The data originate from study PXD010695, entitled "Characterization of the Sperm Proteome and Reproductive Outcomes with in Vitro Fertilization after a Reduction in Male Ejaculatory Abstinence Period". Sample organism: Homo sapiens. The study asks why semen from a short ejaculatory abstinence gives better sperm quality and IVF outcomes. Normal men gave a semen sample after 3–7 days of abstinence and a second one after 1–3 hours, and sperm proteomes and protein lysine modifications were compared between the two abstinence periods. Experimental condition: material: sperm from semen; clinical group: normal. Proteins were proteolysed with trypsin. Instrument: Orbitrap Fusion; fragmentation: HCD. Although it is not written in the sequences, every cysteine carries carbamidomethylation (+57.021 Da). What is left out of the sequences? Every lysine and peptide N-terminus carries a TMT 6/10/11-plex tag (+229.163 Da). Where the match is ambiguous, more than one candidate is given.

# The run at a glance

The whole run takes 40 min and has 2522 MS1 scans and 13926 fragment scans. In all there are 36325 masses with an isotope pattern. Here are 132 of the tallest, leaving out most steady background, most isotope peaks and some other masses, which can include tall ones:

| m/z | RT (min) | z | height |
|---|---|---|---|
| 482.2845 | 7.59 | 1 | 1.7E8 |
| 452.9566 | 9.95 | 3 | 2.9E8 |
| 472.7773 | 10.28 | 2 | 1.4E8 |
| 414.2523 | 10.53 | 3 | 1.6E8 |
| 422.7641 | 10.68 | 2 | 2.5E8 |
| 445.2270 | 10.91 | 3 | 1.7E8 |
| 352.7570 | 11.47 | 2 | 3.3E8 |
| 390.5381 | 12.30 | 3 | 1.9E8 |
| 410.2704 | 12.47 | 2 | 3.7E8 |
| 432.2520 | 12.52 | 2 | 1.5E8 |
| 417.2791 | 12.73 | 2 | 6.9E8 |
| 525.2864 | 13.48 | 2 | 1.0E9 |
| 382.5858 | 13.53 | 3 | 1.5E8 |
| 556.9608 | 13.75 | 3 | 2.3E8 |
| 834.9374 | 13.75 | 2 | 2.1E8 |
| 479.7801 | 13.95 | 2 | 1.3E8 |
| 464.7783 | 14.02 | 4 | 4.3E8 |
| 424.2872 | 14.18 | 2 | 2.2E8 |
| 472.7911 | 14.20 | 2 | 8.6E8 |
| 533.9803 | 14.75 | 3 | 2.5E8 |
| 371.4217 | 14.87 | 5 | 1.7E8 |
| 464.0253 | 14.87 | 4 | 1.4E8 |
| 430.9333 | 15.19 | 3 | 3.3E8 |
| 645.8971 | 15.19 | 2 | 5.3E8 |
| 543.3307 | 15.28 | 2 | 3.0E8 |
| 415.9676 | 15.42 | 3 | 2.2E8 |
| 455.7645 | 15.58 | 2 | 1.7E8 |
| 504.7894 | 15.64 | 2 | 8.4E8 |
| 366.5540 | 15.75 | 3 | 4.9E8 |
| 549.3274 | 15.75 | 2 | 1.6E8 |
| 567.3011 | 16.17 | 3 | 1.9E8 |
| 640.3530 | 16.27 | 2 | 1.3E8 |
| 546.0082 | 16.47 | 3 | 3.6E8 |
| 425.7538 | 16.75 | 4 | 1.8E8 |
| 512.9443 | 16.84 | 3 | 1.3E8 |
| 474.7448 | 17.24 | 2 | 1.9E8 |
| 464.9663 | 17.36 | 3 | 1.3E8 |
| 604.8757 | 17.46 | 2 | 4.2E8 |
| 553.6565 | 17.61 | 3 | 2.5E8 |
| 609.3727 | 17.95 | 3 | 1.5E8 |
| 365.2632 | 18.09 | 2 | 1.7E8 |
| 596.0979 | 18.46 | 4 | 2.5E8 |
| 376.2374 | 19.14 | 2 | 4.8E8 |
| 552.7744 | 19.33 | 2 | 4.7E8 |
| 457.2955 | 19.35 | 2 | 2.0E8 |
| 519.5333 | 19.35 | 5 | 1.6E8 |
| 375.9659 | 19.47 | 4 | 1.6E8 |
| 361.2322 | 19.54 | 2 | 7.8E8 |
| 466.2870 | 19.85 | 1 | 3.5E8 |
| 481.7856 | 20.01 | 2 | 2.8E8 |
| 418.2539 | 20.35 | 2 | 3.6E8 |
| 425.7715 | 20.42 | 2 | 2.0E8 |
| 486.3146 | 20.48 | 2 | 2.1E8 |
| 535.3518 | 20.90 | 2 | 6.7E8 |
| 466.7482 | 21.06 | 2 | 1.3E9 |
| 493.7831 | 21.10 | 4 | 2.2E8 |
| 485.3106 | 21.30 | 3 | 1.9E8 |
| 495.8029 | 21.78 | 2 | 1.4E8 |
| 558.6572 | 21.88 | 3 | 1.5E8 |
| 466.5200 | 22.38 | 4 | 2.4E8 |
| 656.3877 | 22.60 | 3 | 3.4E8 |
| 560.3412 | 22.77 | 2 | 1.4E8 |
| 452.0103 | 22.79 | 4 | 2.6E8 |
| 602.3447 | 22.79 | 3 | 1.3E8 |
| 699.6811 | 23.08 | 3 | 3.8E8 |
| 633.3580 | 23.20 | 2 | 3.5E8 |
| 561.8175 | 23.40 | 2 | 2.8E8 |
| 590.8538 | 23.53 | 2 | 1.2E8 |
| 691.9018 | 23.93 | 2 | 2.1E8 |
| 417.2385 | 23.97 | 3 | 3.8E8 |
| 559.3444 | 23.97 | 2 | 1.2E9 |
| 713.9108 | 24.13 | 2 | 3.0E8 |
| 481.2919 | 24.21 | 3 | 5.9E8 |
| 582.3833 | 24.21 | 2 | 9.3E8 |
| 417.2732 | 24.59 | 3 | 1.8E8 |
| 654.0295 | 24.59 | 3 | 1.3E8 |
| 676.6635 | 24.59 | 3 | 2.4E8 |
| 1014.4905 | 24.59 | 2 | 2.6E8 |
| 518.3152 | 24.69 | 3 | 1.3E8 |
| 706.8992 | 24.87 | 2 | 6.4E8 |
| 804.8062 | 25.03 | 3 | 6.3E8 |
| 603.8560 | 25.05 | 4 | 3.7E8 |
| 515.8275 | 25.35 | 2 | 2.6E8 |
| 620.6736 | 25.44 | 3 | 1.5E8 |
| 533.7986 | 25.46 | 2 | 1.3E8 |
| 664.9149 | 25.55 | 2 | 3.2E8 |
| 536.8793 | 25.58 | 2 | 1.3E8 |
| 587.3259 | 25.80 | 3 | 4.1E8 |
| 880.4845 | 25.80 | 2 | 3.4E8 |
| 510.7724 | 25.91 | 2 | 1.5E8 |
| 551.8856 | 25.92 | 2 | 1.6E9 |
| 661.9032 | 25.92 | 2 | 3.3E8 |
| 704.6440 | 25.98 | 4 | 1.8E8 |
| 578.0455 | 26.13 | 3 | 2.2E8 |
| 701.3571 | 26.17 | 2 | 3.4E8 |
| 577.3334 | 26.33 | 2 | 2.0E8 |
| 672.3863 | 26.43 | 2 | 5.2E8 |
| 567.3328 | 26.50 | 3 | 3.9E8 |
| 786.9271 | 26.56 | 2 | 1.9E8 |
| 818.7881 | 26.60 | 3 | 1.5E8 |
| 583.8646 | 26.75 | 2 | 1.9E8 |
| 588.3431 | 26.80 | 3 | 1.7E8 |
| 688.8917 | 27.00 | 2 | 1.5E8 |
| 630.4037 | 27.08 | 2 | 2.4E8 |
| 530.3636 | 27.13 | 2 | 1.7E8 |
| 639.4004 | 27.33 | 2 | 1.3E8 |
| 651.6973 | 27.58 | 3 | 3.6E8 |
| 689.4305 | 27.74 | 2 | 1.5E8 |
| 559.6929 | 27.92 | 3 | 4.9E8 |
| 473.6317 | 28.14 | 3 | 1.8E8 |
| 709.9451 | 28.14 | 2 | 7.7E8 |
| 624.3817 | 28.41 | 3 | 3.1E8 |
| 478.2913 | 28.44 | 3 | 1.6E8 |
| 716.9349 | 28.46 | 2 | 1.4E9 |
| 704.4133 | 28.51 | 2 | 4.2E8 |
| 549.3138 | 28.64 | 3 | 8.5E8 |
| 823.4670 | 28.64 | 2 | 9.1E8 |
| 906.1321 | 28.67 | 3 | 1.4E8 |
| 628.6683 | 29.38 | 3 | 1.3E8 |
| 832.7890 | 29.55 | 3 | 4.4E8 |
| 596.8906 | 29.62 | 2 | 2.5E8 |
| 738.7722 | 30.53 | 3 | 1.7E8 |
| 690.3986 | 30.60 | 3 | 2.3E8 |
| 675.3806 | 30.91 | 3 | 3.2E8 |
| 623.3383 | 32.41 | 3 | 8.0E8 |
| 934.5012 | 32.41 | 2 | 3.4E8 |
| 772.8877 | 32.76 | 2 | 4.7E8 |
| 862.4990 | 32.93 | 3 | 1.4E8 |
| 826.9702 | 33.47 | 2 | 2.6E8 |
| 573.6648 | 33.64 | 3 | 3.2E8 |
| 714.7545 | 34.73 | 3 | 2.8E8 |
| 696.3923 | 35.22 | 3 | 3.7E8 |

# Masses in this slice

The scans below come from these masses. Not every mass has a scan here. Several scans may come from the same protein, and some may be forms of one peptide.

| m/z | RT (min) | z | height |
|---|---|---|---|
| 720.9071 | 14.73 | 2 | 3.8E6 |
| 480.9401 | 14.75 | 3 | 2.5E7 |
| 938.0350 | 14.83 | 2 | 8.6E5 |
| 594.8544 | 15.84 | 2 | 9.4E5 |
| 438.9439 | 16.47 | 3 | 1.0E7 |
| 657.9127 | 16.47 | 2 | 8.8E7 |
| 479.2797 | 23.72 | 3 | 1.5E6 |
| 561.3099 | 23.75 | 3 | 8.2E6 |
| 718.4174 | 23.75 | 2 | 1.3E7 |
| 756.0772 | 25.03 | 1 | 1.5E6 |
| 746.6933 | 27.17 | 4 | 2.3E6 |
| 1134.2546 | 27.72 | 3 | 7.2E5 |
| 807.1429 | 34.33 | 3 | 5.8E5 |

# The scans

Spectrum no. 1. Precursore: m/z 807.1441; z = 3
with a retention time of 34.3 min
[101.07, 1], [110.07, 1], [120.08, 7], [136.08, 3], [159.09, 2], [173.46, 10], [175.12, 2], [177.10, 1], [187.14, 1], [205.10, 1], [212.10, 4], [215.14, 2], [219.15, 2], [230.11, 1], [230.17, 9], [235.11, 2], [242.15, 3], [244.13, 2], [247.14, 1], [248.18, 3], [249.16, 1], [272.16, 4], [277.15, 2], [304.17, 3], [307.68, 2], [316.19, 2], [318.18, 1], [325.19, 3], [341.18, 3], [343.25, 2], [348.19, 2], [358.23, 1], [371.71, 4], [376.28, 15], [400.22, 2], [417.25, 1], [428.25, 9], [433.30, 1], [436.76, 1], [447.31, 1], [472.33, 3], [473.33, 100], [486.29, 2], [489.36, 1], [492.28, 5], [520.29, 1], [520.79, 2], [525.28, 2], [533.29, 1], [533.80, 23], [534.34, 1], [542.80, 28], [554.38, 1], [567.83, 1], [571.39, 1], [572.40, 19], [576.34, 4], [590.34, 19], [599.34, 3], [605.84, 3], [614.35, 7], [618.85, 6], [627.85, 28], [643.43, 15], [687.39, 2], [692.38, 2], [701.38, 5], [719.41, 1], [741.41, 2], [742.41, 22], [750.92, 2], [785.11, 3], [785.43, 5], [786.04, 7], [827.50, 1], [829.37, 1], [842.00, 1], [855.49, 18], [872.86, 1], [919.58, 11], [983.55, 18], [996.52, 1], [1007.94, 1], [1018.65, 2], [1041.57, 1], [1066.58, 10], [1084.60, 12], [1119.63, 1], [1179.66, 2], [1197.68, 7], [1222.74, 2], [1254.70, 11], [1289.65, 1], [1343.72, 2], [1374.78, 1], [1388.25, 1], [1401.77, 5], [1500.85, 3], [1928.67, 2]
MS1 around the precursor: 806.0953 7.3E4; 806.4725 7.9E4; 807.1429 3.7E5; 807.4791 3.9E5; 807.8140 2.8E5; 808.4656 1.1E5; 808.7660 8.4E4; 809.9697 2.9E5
Peak annotations: 376.28 -> y1 +K, 473.33 -> y2 +P, 572.40 -> y3 +V, 643.43 -> y4 +A, 919.58 -> y6 +LY, 1018.65 -> y7 +V, 1222.74 -> y9 +GF, 358.23 -> b1 +Q, 486.29 -> b2 +Q, 614.35 -> b4 +GA, 742.41 -> b5 +Q, 855.49 -> b6 +L, 983.55 -> b7 +Q, 1084.60 -> b8 +T, 1197.68 -> b9 +I, 1254.70 -> b10 +G, 1401.77 -> b11 +F, 1500.85 -> b12 +V, 554.38 -> y3-H2O, 1066.58 -> b8-H2O, 1179.66 -> b9-H2O, 827.50 -> a6, 177.10 -> GF-CO internal, 187.14 -> TI-CO internal, 205.10 -> GF internal, 212.10 -> QT-H2O internal, 215.14 -> TI internal, 219.15 -> FV-CO internal, 230.11 -> QT internal, 235.11 -> YA internal, 242.15 -> QL internal, 247.14 -> FV internal, 249.16 -> LY-CO internal, 272.16 -> TIG internal, 277.15 -> LY internal, 304.17 -> GFV internal, 318.18 -> IGF internal, 348.19 -> LYA internal, 400.22 -> QTIG internal, 417.25 -> IGFV internal, 101.07 -> imm(Q), 120.08 -> imm(F), 136.08 -> imm(Y), 230.17 -> intact tag
Call: QQGAQLQTIGFVLYAVPK, probability 0.99

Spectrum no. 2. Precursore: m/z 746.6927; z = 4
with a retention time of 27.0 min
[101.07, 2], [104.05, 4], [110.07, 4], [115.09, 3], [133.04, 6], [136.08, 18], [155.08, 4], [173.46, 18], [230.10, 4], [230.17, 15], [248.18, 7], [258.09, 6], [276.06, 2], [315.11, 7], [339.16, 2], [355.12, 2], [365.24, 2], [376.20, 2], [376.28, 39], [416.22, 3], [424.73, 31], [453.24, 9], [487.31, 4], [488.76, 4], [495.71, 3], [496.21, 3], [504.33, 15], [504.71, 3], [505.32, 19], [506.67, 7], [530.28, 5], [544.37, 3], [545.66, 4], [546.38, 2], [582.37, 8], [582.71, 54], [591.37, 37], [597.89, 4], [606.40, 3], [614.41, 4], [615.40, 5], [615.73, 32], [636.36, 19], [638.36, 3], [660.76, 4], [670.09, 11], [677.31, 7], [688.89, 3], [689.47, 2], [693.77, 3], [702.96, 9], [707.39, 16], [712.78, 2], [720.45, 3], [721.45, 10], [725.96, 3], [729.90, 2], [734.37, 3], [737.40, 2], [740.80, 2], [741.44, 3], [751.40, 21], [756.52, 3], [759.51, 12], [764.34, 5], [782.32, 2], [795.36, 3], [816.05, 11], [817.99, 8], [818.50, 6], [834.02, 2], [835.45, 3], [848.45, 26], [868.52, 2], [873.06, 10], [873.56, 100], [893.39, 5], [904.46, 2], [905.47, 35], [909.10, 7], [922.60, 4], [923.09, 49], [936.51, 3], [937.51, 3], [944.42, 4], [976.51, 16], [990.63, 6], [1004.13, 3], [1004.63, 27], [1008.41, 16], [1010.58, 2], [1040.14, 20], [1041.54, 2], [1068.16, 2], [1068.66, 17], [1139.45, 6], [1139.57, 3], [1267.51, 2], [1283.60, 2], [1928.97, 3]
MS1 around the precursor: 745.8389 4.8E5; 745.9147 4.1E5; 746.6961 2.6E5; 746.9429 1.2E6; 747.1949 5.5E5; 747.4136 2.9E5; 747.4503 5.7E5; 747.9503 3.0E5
Peak annotations: 376.28 -> y1 +K, 504.33 -> y2 +Q, 591.37 -> y3 +S, 751.40 -> y4 +C, 376.20 -> y4^2+, 848.45 -> y5 +P, 424.73 -> y5^2+, 905.47 -> y6 +G, 453.24 -> y6^2+, 976.51 -> y7 +A, 488.76 -> y7^2+, 1139.57 -> y8 +Y, 597.89 -> b4^2+, 702.96 -> b6^2+ +PL, 759.51 -> b7^2+ +L, 506.67 -> b7^3+, 816.05 -> b8^2+ +L, 544.37 -> b8^3+, 873.56 -> b9^2+ +D, 582.71 -> b9^3+, 923.09 -> b10^2+ +V, 615.73 -> b10^3+, 1004.63 -> b11^2+ +Y, 670.09 -> b11^3+, 1040.14 -> b12^2+ +A, 693.77 -> b12^3+, 1068.66 -> b13^2+ +G, 712.78 -> b13^3+, 487.31 -> y2-NH3, 734.37 -> y4-NH3, 416.22 -> y5-NH3^2+, 155.08 -> GP internal, 230.10 -> PC-CO internal, 258.09 -> PC internal, 315.11 -> GPC internal, 101.07 -> imm(Q), 133.04 -> imm(C(cam)), 136.08 -> imm(Y), 230.17 -> intact tag
Call: SKKYPLLLDVYAGPCSQK, probability 0.99

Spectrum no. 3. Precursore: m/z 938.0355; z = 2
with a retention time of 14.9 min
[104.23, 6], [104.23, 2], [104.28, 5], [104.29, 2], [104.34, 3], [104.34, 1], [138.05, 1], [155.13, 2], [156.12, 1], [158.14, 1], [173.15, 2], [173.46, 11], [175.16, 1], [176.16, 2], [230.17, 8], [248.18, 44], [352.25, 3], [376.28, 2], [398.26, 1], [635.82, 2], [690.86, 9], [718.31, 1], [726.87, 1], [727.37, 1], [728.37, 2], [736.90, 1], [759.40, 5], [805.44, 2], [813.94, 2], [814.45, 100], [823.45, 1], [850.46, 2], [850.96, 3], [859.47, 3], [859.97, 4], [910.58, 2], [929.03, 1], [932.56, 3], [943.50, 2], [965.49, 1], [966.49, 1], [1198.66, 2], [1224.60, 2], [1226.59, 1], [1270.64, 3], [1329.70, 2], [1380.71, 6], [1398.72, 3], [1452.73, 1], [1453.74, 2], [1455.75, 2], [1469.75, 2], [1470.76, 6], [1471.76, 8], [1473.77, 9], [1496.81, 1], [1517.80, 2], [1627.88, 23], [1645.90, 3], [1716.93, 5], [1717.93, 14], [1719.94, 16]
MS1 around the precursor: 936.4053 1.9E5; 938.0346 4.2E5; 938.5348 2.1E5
Peak annotations: none
Call: not identified

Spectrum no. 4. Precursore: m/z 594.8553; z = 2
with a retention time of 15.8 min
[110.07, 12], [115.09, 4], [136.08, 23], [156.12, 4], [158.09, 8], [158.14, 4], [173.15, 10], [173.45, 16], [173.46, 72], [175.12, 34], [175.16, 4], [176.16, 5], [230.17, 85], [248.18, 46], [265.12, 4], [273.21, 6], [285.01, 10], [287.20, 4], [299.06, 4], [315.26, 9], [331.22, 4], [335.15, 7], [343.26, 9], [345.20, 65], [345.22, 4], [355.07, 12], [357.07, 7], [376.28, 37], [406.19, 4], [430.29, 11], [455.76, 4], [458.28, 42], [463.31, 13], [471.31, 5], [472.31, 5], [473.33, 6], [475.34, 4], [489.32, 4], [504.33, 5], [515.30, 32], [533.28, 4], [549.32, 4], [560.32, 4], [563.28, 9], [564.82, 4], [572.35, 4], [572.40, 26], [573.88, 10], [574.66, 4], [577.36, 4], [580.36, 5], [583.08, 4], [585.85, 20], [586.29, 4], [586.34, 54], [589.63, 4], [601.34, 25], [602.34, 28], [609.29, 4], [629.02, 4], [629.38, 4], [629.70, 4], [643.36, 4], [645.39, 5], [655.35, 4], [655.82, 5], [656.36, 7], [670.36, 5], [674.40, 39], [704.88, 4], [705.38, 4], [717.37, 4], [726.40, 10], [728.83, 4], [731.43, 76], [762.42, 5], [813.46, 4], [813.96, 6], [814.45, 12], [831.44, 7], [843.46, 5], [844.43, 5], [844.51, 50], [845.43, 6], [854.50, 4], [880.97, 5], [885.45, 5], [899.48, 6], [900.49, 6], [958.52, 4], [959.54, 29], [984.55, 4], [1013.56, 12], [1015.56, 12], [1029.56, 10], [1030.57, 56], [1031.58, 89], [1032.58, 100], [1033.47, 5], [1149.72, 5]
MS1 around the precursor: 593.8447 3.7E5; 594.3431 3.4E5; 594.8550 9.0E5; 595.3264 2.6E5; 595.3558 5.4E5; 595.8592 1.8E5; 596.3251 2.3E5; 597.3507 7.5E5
Peak annotations: 376.28 -> y1 +K, 463.31 -> y2 +S, 577.36 -> y3 +N, 674.40 -> y4 +P, 731.43 -> y5 +G, 844.51 -> y6 +L, 345.20 -> b1 +D, 458.28 -> b2 +L, 515.30 -> b3 +G, 726.40 -> b5 +PN, 560.32 -> y3-NH3, 430.29 -> a2, 585.85 -> precursor-H2O^2+, 586.34 -> precursor-NH3^2+, 230.17 -> intact tag
Call: DLGPNSK, probability 0.99

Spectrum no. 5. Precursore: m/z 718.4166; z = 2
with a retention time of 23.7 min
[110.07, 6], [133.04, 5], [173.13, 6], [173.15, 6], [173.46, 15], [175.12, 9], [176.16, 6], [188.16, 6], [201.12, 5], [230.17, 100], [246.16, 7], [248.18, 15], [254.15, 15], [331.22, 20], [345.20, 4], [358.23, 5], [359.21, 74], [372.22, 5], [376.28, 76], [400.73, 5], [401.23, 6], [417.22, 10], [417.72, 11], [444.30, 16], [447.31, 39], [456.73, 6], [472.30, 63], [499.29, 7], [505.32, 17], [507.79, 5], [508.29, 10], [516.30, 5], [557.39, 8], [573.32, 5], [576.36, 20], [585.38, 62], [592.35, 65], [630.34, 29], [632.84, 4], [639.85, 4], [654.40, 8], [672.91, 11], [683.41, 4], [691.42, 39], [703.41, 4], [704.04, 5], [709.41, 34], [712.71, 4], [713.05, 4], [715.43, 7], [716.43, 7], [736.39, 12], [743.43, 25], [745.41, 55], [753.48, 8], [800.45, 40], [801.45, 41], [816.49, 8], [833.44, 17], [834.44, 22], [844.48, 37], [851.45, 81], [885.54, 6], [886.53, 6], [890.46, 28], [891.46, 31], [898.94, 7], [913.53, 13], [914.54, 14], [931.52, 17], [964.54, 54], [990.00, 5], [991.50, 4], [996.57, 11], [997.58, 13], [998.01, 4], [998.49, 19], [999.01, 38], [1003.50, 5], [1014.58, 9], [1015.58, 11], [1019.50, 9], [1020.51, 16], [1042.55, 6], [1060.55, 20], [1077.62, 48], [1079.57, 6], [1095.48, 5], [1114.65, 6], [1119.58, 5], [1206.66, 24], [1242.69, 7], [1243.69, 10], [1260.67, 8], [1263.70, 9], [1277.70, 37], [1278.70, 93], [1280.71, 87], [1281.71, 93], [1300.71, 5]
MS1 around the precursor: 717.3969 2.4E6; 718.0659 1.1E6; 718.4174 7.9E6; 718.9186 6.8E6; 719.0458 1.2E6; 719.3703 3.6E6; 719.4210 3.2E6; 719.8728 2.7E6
Peak annotations: 376.28 -> y1 +K, 505.32 -> y2 +E, 592.35 -> y3 +S, 691.42 -> y4 +V, 851.45 -> y5 +C, 964.54 -> y6 +L, 1077.62 -> y7 +L, 359.21 -> b1 +E, 472.30 -> b2 +L, 585.38 -> b3 +L, 745.41 -> b4 +C, 844.48 -> b5 +V, 931.52 -> b6 +S, 1060.55 -> b7 +E, 833.44 -> y5-H2O, 417.22 -> y5-H2O^2+, 1042.55 -> b7-H2O, 331.22 -> a1, 444.30 -> a2, 557.39 -> a3, 816.49 -> a5, 709.41 -> precursor-H2O^2+, 133.04 -> imm(C(cam)), 230.17 -> intact tag
Call: ELLCVSEK, probability 0.99

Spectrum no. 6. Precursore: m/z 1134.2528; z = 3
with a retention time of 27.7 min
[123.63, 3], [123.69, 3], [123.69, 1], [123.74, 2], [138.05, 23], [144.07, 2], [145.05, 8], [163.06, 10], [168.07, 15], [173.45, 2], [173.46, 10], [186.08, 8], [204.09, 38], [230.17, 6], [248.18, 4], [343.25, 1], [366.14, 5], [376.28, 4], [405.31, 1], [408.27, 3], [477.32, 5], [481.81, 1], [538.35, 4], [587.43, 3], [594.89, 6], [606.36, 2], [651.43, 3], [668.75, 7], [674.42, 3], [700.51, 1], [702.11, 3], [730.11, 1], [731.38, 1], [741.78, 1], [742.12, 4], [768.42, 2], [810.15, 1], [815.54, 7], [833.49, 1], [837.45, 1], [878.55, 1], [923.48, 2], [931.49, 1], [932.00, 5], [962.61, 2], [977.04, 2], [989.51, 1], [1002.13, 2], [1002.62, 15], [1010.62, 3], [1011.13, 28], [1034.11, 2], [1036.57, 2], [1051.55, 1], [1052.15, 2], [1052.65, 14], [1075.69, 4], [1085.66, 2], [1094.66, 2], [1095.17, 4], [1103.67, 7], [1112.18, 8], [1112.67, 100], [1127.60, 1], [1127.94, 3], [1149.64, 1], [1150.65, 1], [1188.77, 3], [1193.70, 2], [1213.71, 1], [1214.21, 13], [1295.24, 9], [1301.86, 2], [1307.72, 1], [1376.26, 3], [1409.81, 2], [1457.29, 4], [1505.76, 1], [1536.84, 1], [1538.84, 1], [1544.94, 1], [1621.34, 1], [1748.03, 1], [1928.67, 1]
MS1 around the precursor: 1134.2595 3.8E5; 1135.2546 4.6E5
Peak annotations: 376.28 -> y1 +K, 477.32 -> y2 +T, 606.36 -> y3 +E, 833.49 -> y5 +LN, 587.43 -> b1 +K, 700.51 -> b2 +L, 815.54 -> b3 +D, 408.27 -> b3^2+, 962.61 -> b4 +F, 481.81 -> b4^2+, 1075.69 -> b5 +I, 538.35 -> b5^2+, 1188.77 -> b6 +I, 594.89 -> b6^2+, 1301.86 -> b7 +L, 651.43 -> b7^2+, 1544.94 -> b9 +NE, 138.05 -> HexNAc fragment oxonium, 144.07 -> HexNAc fragment oxonium, 168.07 -> HexNAc-2H2O oxonium, 186.08 -> HexNAc-H2O oxonium, 204.09 -> HexNAc oxonium, 366.14 -> HexHexNAc oxonium, 674.42 -> Y0^3+, 742.12 -> Y1^3+, 1011.13 -> Y0^2+, 1112.67 -> Y1^2+, 1214.21 -> Y2^2+, 1295.24 -> Y3^2+, 1376.26 -> Y4^2+, 1457.29 -> Y5^2+, 230.17 -> intact tag
Call: KLDFIILN[+1378.4757]ETK as its M+1 isotope, probability 0.90

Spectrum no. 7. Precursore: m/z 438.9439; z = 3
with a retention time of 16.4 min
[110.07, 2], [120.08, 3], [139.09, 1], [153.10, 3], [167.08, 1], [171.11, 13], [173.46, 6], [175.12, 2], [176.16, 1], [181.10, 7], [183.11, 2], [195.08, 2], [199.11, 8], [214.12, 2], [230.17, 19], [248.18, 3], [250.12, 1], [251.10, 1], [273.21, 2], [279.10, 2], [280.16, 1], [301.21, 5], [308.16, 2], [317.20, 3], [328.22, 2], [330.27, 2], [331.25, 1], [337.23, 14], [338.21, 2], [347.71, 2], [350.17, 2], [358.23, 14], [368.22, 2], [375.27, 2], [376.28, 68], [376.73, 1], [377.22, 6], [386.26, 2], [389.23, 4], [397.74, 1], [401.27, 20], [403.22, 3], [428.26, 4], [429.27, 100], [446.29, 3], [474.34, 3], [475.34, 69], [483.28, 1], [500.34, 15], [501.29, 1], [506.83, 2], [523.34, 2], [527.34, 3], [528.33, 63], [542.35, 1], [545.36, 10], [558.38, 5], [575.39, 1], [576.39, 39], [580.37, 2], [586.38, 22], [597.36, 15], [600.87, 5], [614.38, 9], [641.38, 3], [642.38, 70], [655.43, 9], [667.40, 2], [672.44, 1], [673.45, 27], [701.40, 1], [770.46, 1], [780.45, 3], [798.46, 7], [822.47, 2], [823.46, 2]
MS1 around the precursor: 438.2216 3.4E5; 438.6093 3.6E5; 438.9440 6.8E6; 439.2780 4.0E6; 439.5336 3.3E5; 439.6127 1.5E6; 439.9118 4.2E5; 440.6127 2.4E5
Peak annotations: 376.28 -> y1 +K, 475.34 -> y2 +V, 576.39 -> y3 +T, 673.45 -> y4 +P, 337.23 -> y4^2+, 301.21 -> b1 +A, 358.23 -> b2 +G, 429.27 -> b3 +A, 528.33 -> b4 +V, 642.38 -> b5 +N, 558.38 -> y3-H2O, 655.43 -> y4-H2O, 328.22 -> y4-H2O^2+, 770.46 -> y5-NH3, 822.47 -> b7-H2O, 273.21 -> a1, 401.27 -> a3, 500.34 -> a4, 614.38 -> a5, 171.11 -> AV internal, 181.10 -> PT-H2O internal, 199.11 -> PT internal, 214.12 -> VN internal, 230.17 -> intact tag
Call: AGAVNPTVK, probability 0.99

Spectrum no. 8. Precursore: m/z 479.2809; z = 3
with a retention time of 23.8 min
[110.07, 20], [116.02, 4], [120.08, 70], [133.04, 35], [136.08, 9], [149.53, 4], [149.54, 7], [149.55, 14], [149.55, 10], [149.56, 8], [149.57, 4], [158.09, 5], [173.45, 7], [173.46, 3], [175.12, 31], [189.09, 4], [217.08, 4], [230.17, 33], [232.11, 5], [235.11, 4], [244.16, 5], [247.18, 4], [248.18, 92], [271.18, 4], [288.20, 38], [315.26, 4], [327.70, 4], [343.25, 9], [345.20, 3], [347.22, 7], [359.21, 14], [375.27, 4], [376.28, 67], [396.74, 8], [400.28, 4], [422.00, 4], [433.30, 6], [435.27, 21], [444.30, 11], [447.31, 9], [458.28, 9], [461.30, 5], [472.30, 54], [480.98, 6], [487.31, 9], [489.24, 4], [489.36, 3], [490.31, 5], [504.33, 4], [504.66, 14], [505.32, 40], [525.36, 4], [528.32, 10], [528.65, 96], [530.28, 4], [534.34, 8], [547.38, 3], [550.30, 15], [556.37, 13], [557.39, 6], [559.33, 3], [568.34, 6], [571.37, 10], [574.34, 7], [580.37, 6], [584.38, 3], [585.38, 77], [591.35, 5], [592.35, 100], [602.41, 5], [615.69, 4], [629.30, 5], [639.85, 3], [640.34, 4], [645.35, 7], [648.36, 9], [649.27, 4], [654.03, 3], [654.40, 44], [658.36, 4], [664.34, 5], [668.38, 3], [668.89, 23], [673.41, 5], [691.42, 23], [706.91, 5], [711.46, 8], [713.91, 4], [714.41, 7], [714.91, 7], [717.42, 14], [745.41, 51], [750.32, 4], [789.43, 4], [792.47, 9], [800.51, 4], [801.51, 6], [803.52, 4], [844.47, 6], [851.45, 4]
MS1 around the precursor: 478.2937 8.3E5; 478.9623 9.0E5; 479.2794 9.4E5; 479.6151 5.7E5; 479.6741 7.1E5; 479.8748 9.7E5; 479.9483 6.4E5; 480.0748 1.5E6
Same neutral mass as scan 5, in a different charge state and at about the same time. Shared peaks include that scan's b3, b4, b5, y1, y2, y3, y4 and y5.
Peak annotations: 376.28 -> y1 +K, 505.32 -> y2 +E, 592.35 -> y3 +S, 691.42 -> y4 +V, 851.45 -> y5 +C, 359.21 -> b1 +E, 472.30 -> b2 +L, 585.38 -> b3 +L, 745.41 -> b4 +C, 844.47 -> b5 +V, 487.31 -> y2-H2O, 244.16 -> y2-H2O^2+, 574.34 -> y3-H2O, 673.41 -> y4-H2O, 444.30 -> a2, 557.39 -> a3, 717.42 -> a4, 133.04 -> imm(C(cam)), 230.17 -> intact tag
Call: ELLCVSEK, probability 0.99

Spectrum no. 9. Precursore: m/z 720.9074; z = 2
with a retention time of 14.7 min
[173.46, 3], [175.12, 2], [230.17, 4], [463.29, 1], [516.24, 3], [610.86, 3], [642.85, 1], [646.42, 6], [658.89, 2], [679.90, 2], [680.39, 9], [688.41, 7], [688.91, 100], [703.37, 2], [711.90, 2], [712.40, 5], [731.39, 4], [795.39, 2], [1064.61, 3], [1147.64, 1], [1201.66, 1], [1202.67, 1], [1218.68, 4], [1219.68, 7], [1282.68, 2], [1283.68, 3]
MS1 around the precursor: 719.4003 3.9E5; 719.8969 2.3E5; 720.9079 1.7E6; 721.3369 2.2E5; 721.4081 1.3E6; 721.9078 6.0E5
Peak annotations: 175.12 -> y1 +R, 646.42 -> y3 +NK, 1064.61 -> y7, 795.39 -> b5, 731.39 -> b5-CH4SO, 688.91 -> precursor-CH4SO^2+, 711.90 -> precursor-H2O^2+, 712.40 -> precursor-NH3^2+, 230.17 -> intact tag
Call: M[+15.9949]GFVDNKR, probability 0.90

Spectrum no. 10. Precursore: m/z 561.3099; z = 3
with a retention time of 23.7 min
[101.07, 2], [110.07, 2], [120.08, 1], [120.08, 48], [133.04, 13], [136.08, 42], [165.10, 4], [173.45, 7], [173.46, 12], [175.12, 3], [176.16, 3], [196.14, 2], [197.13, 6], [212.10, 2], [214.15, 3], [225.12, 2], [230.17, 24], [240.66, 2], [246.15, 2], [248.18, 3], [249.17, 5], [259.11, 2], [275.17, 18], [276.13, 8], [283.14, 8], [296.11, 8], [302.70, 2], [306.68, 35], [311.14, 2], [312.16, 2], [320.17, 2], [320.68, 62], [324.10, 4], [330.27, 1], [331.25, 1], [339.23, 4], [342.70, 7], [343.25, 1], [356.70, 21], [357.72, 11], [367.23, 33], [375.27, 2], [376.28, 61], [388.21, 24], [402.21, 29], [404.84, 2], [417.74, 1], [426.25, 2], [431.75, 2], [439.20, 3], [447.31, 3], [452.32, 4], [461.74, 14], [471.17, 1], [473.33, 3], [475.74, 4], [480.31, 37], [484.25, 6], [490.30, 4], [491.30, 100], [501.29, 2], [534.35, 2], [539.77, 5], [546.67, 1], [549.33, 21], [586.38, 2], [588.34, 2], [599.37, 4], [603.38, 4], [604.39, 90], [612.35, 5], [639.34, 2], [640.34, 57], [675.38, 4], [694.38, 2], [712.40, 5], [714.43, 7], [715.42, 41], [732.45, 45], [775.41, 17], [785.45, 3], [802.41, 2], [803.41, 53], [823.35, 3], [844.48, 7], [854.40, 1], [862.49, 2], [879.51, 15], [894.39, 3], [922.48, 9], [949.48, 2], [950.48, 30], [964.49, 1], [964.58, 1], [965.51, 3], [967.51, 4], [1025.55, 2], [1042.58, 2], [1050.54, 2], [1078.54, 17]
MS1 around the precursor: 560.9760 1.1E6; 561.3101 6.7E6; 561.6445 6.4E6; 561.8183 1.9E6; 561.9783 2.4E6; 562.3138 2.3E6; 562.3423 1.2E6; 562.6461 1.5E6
Peak annotations: 376.28 -> y1 +K, 491.30 -> y2 +D, 246.15 -> y2^2+, 604.39 -> y3 +I, 302.70 -> y3^2+, 732.45 -> y4 +Q, 879.51 -> y5 +F, 1042.58 -> y6 +Y, 367.23 -> b1 +H, 480.31 -> b2 +I, 240.66 -> b2^2+, 640.34 -> b3 +C, 320.68 -> b3^2+, 803.41 -> b4 +Y, 402.21 -> b4^2+, 950.48 -> b5 +F, 475.74 -> b5^2+, 1078.54 -> b6 +Q, 539.77 -> b6^2+, 586.38 -> y3-H2O, 714.43 -> y4-H2O, 715.42 -> y4-NH3, 357.72 -> y4-H2O^2+, 862.49 -> y5-NH3, 431.75 -> y5-NH3^2+, 1025.55 -> y6-NH3, 339.23 -> a1, 452.32 -> a2, 612.35 -> a3, 775.41 -> a4, 922.48 -> a5, 1050.54 -> a6, 276.13 -> FQ internal, 283.14 -> YF-CO internal, 296.11 -> CY-CO internal, 311.14 -> YF internal, 324.10 -> CY internal, 439.20 -> YFQ internal, 471.17 -> CYF internal, 101.07 -> imm(Q), 110.07 -> imm(H), 120.08 -> imm(F), 133.04 -> imm(C(cam)), 136.08 -> imm(Y), 230.17 -> intact tag
Call: HICYFQIDK, probability 0.99

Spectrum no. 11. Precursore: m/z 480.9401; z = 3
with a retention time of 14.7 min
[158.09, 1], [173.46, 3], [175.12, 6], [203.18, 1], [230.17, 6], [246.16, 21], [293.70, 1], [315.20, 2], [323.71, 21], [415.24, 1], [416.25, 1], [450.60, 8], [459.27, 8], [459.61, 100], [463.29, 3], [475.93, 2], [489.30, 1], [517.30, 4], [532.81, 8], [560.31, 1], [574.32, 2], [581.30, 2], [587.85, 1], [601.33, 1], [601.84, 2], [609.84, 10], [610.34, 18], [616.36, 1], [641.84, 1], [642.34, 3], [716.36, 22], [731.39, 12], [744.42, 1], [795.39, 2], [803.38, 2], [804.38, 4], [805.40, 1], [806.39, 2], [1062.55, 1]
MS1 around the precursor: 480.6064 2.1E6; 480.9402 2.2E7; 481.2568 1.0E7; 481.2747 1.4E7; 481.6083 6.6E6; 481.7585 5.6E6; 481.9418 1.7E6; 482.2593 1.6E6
Peak annotations: 175.12 -> y1 +R, 323.71 -> y3^2+ +NK, 532.81 -> y7^2+, 581.30 -> b3 +M[+15.9949]GF, 795.39 -> b5 +VD, 158.09 -> y1-NH3, 315.20 -> y3-NH3^2+, 744.42 -> y4-NH3, 517.30 -> b3-CH4SO, 616.36 -> b4-CH4SO, 731.39 -> b5-CH4SO, 459.61 -> precursor-CH4SO^3+, 230.17 -> intact tag
Call: M[+15.9949]GFVDNKR, probability 0.90

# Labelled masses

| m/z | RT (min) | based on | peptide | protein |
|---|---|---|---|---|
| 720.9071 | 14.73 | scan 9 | M[+15.9949]GFVDNKR | DPP4 |
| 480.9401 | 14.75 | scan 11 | M[+15.9949]GFVDNKR | DPP4 |
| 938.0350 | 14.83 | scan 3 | unassigned | - |
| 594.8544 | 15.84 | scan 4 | DLGPNSK | CAPN11 |
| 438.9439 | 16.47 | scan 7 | AGAVNPTVK | DPP4 |
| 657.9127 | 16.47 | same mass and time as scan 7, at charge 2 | AGAVNPTVK | DPP4 |
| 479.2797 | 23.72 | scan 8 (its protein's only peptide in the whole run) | ELLCVSEK | INPP1 (rests on one peptide) |
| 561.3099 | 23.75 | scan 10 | HICYFQIDK | DPP4 |
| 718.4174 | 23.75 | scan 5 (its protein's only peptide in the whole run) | ELLCVSEK | INPP1 (rests on one peptide) |
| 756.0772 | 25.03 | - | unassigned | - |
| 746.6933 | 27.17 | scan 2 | SKKYPLLLDVYAGPCSQK | DPP4 |
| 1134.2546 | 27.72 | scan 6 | KLDFIILN[+1378.4757]ETK as its M+1 isotope | DPP4 |
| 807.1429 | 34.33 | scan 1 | QQGAQLQTIGFVLYAVPK | CAPN11 |

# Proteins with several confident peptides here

- Scans 1 and 4: 2 peptides of Calpain-11 (CAPN11, Q9UMQ6). These scans cover residues 96-102 and 458-475 of its 739 residues.
- Scans 2, 6, 7, 9, 10 and 11: 5 peptides of Dipeptidyl peptidase 4 (DPP4, P27487). These scans cover residues 259-267, 383-391, 513-523, 537-554 and 616-623 of its 766 residues.